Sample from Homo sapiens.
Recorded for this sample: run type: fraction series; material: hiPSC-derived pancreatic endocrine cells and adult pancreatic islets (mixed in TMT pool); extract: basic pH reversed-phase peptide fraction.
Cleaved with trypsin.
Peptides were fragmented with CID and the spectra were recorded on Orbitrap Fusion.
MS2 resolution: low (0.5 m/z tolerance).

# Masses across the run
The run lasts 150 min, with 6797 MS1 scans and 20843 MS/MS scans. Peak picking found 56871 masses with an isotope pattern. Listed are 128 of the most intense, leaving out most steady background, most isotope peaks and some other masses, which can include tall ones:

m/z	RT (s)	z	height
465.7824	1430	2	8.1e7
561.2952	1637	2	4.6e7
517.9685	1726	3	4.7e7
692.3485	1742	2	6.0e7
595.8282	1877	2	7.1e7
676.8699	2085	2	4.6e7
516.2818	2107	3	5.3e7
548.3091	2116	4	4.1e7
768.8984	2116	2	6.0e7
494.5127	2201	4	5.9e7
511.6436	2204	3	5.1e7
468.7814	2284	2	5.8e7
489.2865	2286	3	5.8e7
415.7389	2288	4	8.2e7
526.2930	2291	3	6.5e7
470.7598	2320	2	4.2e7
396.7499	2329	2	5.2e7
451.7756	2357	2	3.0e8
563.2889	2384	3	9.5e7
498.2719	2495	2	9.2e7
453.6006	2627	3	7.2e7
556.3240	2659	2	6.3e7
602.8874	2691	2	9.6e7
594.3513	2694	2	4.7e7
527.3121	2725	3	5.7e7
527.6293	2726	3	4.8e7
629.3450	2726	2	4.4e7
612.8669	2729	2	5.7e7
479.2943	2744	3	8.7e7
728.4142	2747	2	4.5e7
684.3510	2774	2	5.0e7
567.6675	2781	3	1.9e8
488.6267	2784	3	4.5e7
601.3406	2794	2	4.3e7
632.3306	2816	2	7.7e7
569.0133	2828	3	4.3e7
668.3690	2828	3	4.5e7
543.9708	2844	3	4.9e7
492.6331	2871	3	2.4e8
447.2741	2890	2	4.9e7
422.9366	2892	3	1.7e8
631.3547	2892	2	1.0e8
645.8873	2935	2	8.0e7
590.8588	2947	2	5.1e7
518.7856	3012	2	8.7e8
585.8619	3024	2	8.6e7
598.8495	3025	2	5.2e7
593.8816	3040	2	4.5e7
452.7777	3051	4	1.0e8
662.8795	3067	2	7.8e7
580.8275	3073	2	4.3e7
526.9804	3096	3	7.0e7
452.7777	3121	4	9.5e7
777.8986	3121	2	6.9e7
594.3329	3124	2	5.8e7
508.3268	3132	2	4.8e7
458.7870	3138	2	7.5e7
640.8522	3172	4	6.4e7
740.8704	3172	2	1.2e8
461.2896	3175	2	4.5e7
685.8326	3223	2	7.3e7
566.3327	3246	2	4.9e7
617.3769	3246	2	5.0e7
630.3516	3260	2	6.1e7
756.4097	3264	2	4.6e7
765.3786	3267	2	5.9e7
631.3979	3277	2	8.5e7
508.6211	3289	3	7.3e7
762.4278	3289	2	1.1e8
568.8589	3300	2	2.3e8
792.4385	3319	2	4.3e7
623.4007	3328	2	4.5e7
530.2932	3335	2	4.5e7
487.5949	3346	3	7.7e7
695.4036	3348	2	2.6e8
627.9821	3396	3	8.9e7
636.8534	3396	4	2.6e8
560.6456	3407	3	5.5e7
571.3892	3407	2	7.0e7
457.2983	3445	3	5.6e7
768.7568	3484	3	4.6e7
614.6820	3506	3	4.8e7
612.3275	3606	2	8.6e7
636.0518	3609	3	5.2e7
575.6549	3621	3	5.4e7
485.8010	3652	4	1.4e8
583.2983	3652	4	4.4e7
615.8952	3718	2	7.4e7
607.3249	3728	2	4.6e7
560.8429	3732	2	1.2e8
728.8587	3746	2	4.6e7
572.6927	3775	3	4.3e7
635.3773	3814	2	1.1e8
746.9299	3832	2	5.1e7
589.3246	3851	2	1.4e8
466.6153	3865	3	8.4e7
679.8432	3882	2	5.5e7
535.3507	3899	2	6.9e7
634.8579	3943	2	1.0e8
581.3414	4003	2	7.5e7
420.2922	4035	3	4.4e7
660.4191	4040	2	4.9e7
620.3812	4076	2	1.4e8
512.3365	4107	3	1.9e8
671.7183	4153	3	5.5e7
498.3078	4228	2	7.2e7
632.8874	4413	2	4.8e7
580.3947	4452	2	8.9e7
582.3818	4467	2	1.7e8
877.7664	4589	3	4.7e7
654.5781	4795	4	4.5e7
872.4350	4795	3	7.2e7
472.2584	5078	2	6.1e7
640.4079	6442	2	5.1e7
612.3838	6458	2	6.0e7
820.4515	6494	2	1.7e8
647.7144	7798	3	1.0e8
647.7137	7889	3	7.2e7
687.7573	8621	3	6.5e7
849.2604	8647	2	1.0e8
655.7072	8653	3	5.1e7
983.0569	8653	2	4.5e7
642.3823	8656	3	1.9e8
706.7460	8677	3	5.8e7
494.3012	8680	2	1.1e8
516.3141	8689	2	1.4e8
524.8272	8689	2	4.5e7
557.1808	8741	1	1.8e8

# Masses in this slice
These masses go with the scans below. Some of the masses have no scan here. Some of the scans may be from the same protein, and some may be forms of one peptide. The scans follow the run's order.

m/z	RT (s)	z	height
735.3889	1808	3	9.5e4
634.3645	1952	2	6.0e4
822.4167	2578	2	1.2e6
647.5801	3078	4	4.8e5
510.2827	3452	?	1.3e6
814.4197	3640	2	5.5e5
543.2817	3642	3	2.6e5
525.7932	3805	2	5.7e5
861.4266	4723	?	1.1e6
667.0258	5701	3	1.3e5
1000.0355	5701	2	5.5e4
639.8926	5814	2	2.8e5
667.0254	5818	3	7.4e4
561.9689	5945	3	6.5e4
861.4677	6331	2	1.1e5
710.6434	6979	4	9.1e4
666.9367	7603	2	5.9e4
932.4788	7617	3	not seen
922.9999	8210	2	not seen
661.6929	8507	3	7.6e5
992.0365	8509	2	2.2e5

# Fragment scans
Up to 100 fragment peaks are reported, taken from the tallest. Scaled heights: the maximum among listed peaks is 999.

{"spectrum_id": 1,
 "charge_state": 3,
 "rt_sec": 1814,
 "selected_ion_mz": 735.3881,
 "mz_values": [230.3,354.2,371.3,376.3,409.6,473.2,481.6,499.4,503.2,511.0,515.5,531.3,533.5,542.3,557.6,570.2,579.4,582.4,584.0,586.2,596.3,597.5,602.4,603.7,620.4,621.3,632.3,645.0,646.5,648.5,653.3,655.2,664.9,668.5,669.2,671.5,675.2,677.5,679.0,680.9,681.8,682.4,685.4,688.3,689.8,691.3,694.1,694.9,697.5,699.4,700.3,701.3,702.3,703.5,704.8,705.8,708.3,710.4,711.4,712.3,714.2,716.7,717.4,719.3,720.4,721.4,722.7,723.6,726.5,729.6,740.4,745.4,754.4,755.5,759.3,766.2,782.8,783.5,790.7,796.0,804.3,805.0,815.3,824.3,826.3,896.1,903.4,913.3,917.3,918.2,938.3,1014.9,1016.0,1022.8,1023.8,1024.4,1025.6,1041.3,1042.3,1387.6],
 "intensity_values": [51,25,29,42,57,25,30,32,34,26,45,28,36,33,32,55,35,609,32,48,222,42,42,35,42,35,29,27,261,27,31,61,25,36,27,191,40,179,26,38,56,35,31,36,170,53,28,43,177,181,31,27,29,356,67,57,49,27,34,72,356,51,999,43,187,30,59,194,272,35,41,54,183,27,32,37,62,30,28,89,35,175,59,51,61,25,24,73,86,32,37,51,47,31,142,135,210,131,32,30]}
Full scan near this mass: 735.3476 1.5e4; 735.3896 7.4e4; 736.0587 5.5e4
Hits:
  [TMT6plex]-K[TMT6plex]TESGSDQSETPGAPVR: 99%
Assignments: y3 (371.3); y5 (499.4); b7++ (582.4); y6 (596.3); y6 isotope (597.5); b8++ (646.5); b2 (688.3); b9++ (689.8); y7 (697.5); b10++ (754.4); b11-H2O++ (796.0); b11++ (805.0); y8 (826.3); y9 (913.3); b14++ (917.3); y10-NH3 (1024.4); y10 (1041.3); y10 isotope (1042.3); y14 (1387.6)

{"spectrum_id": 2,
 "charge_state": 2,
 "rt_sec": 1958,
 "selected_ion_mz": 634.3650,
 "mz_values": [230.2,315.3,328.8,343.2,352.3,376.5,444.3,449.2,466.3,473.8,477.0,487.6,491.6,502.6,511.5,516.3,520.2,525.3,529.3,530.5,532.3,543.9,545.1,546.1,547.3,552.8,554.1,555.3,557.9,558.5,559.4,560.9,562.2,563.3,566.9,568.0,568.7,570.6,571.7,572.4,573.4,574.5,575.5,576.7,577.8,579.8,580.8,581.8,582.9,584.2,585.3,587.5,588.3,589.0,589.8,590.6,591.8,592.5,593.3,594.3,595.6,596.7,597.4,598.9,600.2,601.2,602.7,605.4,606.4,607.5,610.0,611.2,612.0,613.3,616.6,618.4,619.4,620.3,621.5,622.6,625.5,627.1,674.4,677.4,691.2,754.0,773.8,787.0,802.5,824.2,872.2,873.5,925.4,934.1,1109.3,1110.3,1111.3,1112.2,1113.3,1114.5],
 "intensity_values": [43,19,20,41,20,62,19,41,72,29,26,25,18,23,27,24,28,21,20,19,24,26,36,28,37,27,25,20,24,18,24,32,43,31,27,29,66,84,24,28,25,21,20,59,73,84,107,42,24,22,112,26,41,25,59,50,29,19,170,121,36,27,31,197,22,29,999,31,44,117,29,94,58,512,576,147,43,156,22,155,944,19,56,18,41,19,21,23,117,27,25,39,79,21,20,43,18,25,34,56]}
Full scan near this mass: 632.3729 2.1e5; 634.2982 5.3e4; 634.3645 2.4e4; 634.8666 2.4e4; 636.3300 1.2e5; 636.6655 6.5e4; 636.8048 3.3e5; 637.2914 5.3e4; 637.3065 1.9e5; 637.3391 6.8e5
Hits:
  [TMT6plex]-ITTEQPPPR: 95%
Assignments: a1 (315.3); b1 (343.2); b2 (444.3); y4-NH3 (449.2); y4 (466.3); precursor-H2O++ (625.5); b4 (674.4); b5 (802.5); y8 (925.4)

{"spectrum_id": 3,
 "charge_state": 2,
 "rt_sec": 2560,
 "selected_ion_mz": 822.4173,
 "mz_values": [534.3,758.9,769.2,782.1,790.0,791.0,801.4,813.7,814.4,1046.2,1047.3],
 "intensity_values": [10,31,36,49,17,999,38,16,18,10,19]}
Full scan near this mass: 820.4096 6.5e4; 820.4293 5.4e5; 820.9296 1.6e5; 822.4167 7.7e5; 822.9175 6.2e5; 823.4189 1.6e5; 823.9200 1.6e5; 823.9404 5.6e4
Hits:
  [TMT6plex]-STGNTQVEYM[Oxidation]IR: 60%
  something unlisted: 40%
Assignments: b6-NH3 (801.4)

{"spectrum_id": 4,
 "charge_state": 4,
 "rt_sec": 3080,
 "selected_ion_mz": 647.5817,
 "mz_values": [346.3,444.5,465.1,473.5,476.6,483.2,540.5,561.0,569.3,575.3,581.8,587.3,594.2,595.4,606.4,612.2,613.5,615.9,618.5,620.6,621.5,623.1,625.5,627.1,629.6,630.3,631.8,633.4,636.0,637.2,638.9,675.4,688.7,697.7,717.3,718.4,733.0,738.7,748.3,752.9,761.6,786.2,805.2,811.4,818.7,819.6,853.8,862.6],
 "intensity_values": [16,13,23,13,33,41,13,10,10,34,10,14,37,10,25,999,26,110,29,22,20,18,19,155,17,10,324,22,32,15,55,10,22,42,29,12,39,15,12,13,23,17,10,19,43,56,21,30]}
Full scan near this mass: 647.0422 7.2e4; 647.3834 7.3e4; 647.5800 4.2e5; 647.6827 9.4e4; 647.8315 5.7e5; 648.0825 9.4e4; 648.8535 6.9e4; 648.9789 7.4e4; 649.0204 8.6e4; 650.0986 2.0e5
Hits:
  [TMT6plex]-LK[TMT6plex]VEGYSGTAGDSM[Oxidation]AYHNGR: 99%
Assignments: y4 (483.2); b7++ (618.5); y6 (717.3); y6 isotope (718.4); b10++ (733.0); b11++ (761.6); b13++ (862.6)

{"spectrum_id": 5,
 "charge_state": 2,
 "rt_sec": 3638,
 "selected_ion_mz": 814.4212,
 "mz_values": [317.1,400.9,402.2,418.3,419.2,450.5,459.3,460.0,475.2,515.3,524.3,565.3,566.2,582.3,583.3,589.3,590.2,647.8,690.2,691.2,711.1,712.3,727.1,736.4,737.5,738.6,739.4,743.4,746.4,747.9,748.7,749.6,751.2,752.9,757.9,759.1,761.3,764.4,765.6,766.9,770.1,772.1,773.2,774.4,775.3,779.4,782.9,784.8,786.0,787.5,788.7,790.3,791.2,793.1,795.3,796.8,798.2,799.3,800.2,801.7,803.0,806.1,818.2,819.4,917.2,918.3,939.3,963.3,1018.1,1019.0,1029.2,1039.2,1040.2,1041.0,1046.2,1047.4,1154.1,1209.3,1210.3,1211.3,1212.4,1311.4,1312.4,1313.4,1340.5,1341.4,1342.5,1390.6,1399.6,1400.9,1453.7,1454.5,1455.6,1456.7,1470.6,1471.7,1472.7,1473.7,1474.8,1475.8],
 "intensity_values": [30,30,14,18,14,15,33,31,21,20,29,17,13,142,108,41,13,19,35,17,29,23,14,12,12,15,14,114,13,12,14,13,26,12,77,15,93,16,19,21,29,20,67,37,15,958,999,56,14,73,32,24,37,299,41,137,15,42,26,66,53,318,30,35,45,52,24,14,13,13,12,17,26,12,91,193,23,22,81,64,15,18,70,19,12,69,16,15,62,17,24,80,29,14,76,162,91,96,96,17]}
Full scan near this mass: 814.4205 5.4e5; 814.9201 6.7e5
Hits:
  [TMT6plex]-STGNTQVEYMIR: 99%
Assignments: b1 (317.1); b3 (475.2); y4 (582.3); b4 (589.3); b4 isotope (590.2); b5 (690.2); b5 isotope (691.2); y5 (711.1); y6-NH3 (793.1); precursor-NH3++ (806.1); b6 (818.2); b7 (917.2); b8 (1046.2); b9 (1209.3); y10 (1210.3); y10 isotope (1211.3); a10 (1312.4); b11 (1453.7)

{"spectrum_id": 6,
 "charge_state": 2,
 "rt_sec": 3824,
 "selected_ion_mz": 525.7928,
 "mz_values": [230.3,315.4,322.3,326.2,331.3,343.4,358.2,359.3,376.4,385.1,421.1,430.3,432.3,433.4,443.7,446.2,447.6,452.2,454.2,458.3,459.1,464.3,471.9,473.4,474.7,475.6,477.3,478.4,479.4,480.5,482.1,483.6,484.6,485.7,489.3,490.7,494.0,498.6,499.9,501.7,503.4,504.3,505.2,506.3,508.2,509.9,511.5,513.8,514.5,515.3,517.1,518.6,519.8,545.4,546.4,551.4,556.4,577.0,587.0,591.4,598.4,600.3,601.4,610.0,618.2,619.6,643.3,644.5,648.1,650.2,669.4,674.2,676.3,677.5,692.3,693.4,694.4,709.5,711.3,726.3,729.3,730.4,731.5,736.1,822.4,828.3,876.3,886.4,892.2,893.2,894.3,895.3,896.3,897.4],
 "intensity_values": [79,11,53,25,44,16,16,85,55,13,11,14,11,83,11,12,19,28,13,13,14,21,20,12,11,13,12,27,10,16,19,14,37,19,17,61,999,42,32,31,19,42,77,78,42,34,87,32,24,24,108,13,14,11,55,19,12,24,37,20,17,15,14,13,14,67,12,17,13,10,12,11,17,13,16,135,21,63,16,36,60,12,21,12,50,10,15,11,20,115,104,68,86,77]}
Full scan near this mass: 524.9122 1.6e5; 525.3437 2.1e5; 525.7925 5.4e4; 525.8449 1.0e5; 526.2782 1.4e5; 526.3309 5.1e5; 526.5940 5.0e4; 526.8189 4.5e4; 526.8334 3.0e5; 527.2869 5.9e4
Hits:
  [TMT6plex]-ESVFSPR: 35%
  something unlisted: 65%
Assignments: a1 (331.3); y3 or b1 (359.3); y4 (506.3); precursor-H2O++ (517.1)

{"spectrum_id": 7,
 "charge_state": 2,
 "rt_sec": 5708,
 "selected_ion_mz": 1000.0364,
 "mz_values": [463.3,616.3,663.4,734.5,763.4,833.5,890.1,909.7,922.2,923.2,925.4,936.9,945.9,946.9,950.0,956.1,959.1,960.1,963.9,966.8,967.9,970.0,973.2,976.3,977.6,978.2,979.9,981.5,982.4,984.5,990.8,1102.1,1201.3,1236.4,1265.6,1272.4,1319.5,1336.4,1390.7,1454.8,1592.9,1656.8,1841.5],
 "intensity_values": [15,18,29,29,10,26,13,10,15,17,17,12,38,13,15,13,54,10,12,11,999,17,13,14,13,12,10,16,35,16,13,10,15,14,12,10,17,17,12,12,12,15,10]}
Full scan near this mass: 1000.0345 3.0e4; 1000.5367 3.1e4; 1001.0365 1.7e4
Hits:
  [TMT6plex]-LTTAM[Oxidation]C[Carbamidomethyl]NEVASLSK[TMT6plex]: 90%
Assignments: y4 (663.4); y5 (734.5); y6 (833.5)

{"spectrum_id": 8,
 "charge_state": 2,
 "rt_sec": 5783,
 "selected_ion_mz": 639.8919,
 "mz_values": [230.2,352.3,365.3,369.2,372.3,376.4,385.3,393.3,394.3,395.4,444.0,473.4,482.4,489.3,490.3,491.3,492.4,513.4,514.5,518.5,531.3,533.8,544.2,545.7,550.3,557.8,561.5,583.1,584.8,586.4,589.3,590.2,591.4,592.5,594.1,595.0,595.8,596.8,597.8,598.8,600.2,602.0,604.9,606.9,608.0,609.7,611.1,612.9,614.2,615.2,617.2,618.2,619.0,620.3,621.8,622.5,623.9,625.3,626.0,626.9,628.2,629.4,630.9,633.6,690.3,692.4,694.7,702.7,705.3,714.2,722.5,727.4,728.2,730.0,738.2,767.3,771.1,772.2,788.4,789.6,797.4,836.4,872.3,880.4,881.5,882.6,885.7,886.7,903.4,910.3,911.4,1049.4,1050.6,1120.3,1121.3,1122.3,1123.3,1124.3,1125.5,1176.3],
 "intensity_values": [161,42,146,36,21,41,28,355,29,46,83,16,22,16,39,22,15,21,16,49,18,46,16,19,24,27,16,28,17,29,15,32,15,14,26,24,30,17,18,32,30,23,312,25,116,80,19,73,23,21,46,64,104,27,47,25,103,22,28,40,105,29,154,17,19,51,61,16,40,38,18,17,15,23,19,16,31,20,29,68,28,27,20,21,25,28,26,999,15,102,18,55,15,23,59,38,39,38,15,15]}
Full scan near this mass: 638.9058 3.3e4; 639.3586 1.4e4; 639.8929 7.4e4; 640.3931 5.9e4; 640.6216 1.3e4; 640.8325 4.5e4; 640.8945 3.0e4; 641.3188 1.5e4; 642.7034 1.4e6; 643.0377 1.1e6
Hits:
  [TMT6plex]-YPPPLIPPR: 98%
Assignments: y3-NH3 (352.3); a1 (365.3); y3 (369.2); b1 (393.3); b1 isotope (394.3); y8++ (444.0); y4 (482.4); b2 (490.3); precursor-H2O++ (630.9); y6 (692.4); y7 (789.6); y8 (886.7); b6 (910.3); b6 isotope (911.4)

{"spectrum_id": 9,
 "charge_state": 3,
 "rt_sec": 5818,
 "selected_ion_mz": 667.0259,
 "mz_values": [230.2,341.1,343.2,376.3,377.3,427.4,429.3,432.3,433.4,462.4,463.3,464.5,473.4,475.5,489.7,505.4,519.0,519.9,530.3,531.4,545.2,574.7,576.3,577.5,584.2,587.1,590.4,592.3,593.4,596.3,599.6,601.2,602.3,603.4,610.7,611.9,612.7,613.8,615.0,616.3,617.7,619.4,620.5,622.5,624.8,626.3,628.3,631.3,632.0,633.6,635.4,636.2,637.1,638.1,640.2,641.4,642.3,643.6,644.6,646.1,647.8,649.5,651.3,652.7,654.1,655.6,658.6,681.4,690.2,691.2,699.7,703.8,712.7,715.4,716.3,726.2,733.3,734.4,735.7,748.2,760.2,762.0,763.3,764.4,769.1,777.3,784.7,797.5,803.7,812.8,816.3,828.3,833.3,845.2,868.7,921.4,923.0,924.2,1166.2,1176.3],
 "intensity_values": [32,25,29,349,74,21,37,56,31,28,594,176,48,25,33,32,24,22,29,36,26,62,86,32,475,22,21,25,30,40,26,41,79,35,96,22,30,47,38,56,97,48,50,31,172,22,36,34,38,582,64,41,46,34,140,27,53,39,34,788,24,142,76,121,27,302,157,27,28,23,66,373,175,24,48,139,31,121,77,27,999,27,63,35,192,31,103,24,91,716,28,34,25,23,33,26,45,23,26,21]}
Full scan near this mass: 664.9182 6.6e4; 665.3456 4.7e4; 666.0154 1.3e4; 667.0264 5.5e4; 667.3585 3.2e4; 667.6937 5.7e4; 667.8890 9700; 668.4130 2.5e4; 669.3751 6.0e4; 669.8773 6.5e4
Hits:
  [TMT6plex]-LTTAM[Oxidation]C[Carbamidomethyl]NEVASLSK[TMT6plex]: 99%
Assignments: b1 (343.2); y1 (376.3); y1 isotope (377.3); y2 (463.3); y2 isotope (464.5); b3 (545.2); y3 (576.3); y3 isotope (577.5); b8++ (584.2); b4 (616.3); b9-H2O++ or b9-NH3++ (624.8); b9++ (633.6); b11++ (712.7); y5 (734.4); b12-H2O++ (760.2); b5 (763.3); b5 isotope (764.4); b12++ (769.1); b13-H2O++ (803.7); b13++ (812.8)

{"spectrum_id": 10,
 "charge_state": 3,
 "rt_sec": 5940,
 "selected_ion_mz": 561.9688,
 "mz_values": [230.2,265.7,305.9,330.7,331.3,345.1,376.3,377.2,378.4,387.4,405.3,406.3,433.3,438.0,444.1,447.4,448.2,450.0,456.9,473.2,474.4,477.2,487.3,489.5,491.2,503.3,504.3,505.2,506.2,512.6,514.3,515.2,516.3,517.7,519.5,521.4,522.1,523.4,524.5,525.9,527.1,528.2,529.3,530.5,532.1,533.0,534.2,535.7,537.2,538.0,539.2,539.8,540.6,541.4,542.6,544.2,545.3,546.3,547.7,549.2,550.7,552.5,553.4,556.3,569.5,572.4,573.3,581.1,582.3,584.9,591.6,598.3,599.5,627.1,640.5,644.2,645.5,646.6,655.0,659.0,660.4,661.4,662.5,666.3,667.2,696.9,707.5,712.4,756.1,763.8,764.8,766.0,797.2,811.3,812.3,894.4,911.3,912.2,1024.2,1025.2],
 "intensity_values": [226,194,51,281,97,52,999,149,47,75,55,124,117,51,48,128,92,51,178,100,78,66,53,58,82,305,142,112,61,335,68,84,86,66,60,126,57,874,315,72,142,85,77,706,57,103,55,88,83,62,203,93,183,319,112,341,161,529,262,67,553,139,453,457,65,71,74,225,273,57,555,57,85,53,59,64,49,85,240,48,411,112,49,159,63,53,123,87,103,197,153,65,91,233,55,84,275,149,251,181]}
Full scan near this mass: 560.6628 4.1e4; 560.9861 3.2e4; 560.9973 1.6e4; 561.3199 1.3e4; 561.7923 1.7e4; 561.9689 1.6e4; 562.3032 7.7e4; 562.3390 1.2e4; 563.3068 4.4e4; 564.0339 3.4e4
Hits:
  [TMT6plex]-SADYMNLHFK[TMT6plex]: 98%
Assignments: y1 (376.3); y1 isotope (377.2); b6-H2O++ (447.4); b3 (503.3); b7++ (512.6); y2 (523.4); y2 isotope (524.5); precursor-H2O+++ (556.3); y7++ (591.6); b9++ (655.0); y3 (660.4); y3 isotope (661.4); b4 (666.3); b4 isotope (667.2); b5 (797.2); b6 (911.3); b6 isotope (912.2)

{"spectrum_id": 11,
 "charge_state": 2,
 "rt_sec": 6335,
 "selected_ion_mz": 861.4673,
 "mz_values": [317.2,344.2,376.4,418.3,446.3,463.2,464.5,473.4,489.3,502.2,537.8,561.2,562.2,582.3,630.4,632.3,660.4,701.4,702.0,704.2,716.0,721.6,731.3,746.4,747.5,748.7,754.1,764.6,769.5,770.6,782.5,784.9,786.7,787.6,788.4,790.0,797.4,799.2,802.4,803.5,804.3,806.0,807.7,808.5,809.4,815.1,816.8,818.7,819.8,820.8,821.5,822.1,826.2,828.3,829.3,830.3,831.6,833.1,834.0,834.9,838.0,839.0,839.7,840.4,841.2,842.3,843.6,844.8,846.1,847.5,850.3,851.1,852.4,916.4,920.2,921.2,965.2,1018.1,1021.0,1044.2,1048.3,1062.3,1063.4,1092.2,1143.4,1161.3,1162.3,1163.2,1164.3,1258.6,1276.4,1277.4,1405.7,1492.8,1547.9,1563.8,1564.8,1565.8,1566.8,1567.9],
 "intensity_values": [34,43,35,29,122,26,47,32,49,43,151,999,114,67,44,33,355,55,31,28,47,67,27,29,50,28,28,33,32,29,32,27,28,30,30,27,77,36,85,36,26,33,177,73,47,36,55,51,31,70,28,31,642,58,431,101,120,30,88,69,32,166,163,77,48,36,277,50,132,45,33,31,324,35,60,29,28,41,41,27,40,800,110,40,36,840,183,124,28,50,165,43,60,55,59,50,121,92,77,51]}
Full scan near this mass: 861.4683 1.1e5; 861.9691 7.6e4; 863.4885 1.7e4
Hits:
  [TMT6plex]-SEDVPYTAALTAVR: 99%
Assignments: b1 (317.2); y4 or b2 (446.3); b3 (561.2); b3 isotope (562.2); a4 (632.3); b4 (660.4); y7 (701.4); y8 (802.4); y8 isotope (803.5); precursor-H2O++ (852.4); b6 (920.2); b6 isotope (921.2); y10 (1062.3); y10 isotope (1063.4); y11 (1161.3); y11 isotope (1162.3); y12 or b10 (1276.4); y13 (1405.7)

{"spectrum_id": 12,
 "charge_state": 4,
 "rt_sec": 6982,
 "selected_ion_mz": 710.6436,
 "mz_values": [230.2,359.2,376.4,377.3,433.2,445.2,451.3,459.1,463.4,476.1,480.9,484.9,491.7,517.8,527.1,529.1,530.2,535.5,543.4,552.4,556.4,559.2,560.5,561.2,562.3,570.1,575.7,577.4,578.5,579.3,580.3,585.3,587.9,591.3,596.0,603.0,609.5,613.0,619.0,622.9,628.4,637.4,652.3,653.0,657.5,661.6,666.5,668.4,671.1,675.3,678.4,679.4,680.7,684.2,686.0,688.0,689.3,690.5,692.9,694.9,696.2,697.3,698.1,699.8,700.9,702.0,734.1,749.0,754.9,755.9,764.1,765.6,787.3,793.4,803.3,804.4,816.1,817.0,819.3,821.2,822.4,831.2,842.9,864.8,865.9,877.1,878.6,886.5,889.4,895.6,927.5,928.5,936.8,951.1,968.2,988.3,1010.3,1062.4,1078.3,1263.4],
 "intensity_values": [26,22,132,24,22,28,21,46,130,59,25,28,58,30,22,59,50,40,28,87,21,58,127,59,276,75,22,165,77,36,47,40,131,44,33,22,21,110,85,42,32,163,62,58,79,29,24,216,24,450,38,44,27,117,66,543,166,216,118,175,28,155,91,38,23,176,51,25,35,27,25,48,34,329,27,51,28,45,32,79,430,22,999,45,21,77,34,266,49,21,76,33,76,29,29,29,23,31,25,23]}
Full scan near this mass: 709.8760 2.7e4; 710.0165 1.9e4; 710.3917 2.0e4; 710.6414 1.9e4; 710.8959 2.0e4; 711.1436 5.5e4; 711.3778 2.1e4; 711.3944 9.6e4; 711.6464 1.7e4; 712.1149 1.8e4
Hits:
  [TMT6plex]-K[TMT6plex]FAQEQIAPLVSTM[Oxidation]DENSK[TMT6plex]: 99%
Assignments: y1 (376.4); y1 isotope (377.3); y2 (463.4); y3-NH3 (560.5); y3 (577.4); y3 isotope (578.5); b8++ (688.0); b10++ (793.4); b11++ (842.9); b12++ (886.5)

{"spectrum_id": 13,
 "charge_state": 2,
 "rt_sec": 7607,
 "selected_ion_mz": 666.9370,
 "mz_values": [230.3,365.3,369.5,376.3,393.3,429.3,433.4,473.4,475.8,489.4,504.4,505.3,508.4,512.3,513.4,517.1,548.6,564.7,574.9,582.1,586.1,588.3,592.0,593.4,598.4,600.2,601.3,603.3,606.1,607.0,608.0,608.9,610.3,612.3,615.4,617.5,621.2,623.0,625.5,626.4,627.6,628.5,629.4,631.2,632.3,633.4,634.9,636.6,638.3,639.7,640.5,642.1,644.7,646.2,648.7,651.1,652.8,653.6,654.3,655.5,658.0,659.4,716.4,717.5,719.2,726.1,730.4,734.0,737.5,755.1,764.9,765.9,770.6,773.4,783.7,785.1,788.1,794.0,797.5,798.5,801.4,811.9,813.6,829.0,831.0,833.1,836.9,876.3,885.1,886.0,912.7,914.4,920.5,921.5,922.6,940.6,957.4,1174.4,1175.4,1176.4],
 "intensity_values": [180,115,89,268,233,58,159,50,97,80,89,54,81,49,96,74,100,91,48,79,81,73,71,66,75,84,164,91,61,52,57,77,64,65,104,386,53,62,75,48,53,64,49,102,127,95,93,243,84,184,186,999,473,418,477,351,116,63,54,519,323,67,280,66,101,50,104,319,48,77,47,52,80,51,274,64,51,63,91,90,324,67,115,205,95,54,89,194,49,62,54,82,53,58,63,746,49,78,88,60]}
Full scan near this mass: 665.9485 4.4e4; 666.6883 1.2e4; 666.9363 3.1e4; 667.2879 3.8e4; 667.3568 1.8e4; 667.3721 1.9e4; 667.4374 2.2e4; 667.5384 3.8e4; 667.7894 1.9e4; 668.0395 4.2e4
Hits:
  [TMT6plex]-YPLLLQK[TMT6plex]: 85%
  something unlisted: 15%
Assignments: a1 (365.3); y1 (376.3); b1 (393.3); y2 (504.4); b3 (603.3); y3 (617.5); precursor-H2O++ (658.0); b4 (716.4); b4 isotope (717.5); y4 (730.4); y6 (940.6)

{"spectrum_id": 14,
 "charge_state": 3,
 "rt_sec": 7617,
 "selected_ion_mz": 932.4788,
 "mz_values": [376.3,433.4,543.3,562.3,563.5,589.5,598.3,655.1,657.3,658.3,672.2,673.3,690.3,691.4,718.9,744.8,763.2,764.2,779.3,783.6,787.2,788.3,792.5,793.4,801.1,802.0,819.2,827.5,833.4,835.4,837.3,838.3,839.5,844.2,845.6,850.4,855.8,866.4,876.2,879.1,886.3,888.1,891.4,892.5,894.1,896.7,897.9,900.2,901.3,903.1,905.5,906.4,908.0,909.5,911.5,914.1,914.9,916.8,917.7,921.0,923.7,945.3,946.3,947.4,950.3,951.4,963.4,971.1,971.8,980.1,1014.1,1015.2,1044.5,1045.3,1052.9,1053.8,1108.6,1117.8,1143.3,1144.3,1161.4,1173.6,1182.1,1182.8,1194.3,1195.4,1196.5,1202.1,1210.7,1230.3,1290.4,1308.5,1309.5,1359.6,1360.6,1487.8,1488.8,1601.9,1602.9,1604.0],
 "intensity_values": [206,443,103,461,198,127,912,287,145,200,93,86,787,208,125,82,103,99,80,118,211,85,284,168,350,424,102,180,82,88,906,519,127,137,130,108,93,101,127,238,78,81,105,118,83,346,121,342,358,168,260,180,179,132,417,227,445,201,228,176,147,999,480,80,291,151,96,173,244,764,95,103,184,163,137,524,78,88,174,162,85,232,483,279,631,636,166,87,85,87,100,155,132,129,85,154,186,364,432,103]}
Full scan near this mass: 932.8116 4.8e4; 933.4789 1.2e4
Hits:
  [TMT6plex]-TPTEEGTPTSEQNPFLFQEGK[TMT6plex]: 99%
Assignments: y1 (376.3); y2 (433.4); y3 (562.3); b4 (658.3); y4 (690.3); y4 isotope (691.4); y10++ (718.9); y11++ (783.6); b5 (787.2); b5 isotope (788.3); b13++ (801.1); y5 (837.3); y5 isotope (838.3); b6 (844.2); b15++ (923.7); b7 (945.3); b7 isotope (946.3); y6 (950.3); y6 isotope (951.4); b16-H2O++ (971.1); b16++ (980.1); b17++ (1053.8); b18-H2O++ (1108.6); b18++ (1117.8); b19++ (1182.1); y8 (1194.3); b20++ (1210.7); y9 (1308.5); y9 isotope (1309.5); b11 (1359.6); b11 isotope (1360.6); b12 (1487.8); b13 (1601.9); b13 isotope (1602.9)

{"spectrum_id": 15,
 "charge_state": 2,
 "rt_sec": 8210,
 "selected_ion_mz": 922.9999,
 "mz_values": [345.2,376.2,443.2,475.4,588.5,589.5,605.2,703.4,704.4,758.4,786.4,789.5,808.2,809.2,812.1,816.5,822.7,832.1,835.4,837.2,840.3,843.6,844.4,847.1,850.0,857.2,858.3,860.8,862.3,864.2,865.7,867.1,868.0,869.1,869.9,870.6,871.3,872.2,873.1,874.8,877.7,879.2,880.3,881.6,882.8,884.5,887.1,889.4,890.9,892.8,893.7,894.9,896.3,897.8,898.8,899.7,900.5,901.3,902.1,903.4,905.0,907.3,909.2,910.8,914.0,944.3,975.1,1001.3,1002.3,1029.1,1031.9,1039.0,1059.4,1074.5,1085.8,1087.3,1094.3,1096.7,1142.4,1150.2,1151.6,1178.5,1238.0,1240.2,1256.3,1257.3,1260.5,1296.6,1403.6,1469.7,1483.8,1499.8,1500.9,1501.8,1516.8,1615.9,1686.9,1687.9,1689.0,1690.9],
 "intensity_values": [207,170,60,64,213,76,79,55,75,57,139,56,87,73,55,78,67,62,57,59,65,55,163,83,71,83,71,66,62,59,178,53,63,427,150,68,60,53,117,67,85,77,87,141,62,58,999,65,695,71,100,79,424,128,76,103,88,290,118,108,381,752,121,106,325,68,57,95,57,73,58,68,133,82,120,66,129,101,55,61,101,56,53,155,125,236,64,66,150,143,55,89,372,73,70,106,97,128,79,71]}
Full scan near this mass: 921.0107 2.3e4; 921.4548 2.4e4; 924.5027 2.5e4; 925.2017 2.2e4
Hits:
  [TMT6plex]-VLYGPLEGC[Carbamidomethyl]LAPNGR: 90%
Assignments: y4 (443.2); b3 (605.2); y8 (844.4); precursor-H2O++ (914.0); b7 (1001.3); b7 isotope (1002.3); y13 (1403.6); b12 (1499.8); y14 (1516.8)

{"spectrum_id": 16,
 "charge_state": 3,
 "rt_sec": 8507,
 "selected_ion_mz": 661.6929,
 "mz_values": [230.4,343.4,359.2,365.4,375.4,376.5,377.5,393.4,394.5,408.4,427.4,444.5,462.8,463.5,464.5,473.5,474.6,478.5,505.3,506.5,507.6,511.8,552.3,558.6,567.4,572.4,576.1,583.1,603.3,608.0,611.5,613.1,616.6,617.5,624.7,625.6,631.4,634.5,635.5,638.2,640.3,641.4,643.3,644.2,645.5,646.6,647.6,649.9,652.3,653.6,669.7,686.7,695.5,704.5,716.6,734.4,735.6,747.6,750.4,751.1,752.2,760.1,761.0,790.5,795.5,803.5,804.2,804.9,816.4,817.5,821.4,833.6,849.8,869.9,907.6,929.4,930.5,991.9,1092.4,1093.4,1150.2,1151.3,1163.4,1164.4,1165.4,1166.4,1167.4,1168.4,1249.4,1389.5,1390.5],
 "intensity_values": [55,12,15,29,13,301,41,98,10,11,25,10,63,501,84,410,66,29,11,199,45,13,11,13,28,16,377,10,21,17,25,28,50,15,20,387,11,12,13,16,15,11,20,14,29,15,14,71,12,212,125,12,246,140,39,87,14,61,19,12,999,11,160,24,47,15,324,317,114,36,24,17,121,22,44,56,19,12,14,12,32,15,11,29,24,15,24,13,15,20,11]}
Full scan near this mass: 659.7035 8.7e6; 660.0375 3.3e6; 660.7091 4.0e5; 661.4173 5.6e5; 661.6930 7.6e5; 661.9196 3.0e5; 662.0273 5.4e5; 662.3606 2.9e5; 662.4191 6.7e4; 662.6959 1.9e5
Against scan 9, the neutral mass is about 16.00 Da lighter. The peaks in common include that scan's y1, y2 and y5. Moved by the same mass, divided by the ion's charge: scan 9's b5 to 747.6, b8++ to 576.1, b9++ to 625.6, b11++ to 704.5, b12++ to 761.0.
Hits:
  [TMT6plex]-LTTAMC[Carbamidomethyl]NEVASLSK[TMT6plex]: 99%
Assignments: y1 (376.5); y1 isotope (377.5); y2 (463.5); y2 isotope (464.5); b8++ (576.1); b9++ (625.6); y4-H2O (645.5); y4-H2O isotope (646.6); b11-H2O++ (695.5); b11++ (704.5); y5-H2O (716.6); y5 (734.4); y5 isotope (735.6); b5 (747.6); b12-H2O++ (752.2); b12++ (761.0); b13-H2O++ (795.5); b13++ (804.2); b6 (907.6)

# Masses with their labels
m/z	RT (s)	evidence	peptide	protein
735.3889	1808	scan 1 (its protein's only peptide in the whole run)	[TMT6plex]-K[TMT6plex]TESGSDQSETPGAPVR	OSBPL5 (rests on one peptide)
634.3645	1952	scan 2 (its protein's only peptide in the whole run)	[TMT6plex]-ITTEQPPPR	CNOT6 (rests on one peptide)
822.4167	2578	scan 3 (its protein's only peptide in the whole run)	[TMT6plex]-STGNTQVEYM[Oxidation]IR (uncertain)	IFT56, if the peptide is right (rests on one peptide)
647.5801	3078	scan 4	[TMT6plex]-LK[TMT6plex]VEGYSGTAGDSM[Oxidation]AYHNGR	TNC
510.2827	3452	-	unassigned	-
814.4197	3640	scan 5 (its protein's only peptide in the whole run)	[TMT6plex]-STGNTQVEYMIR	IFT56 (rests on one peptide)
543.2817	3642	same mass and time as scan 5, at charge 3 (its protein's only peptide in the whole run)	[TMT6plex]-STGNTQVEYMIR	IFT56 (rests on one peptide)
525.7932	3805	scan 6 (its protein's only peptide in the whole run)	[TMT6plex]-ESVFSPR (only a guess)	LAMP3, if the peptide is right (rests on one peptide)
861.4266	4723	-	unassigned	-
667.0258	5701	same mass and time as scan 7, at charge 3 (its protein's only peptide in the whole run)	[TMT6plex]-LTTAM[Oxidation]C[Carbamidomethyl]NEVASLSK[TMT6plex]	FAM114A1 (rests on one peptide)
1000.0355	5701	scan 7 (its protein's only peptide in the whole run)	[TMT6plex]-LTTAM[Oxidation]C[Carbamidomethyl]NEVASLSK[TMT6plex]	FAM114A1 (rests on one peptide)
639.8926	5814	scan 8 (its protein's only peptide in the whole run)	[TMT6plex]-YPPPLIPPR	GRK2 (or a close relative) (rests on one peptide)
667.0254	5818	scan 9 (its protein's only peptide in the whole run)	[TMT6plex]-LTTAM[Oxidation]C[Carbamidomethyl]NEVASLSK[TMT6plex]	FAM114A1 (rests on one peptide)
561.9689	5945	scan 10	[TMT6plex]-SADYMNLHFK[TMT6plex]	UNC13A (or a close relative)
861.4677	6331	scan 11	[TMT6plex]-SEDVPYTAALTAVR	ATP6AP1
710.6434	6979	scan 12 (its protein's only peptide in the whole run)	[TMT6plex]-K[TMT6plex]FAQEQIAPLVSTM[Oxidation]DENSK[TMT6plex]	ACADSB (rests on one peptide)
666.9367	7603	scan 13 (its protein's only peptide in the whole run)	[TMT6plex]-YPLLLQK[TMT6plex]	ARHGEF37 (rests on one peptide)
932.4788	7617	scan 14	[TMT6plex]-TPTEEGTPTSEQNPFLFQEGK[TMT6plex]	ANK2
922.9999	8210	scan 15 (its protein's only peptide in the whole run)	[TMT6plex]-VLYGPLEGC[Carbamidomethyl]LAPNGR	RALGAPA2 (rests on one peptide)
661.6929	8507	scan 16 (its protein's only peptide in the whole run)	[TMT6plex]-LTTAMC[Carbamidomethyl]NEVASLSK[TMT6plex]	FAM114A1 (rests on one peptide)
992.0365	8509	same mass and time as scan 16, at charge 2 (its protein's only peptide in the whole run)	[TMT6plex]-LTTAMC[Carbamidomethyl]NEVASLSK[TMT6plex]	FAM114A1 (rests on one peptide)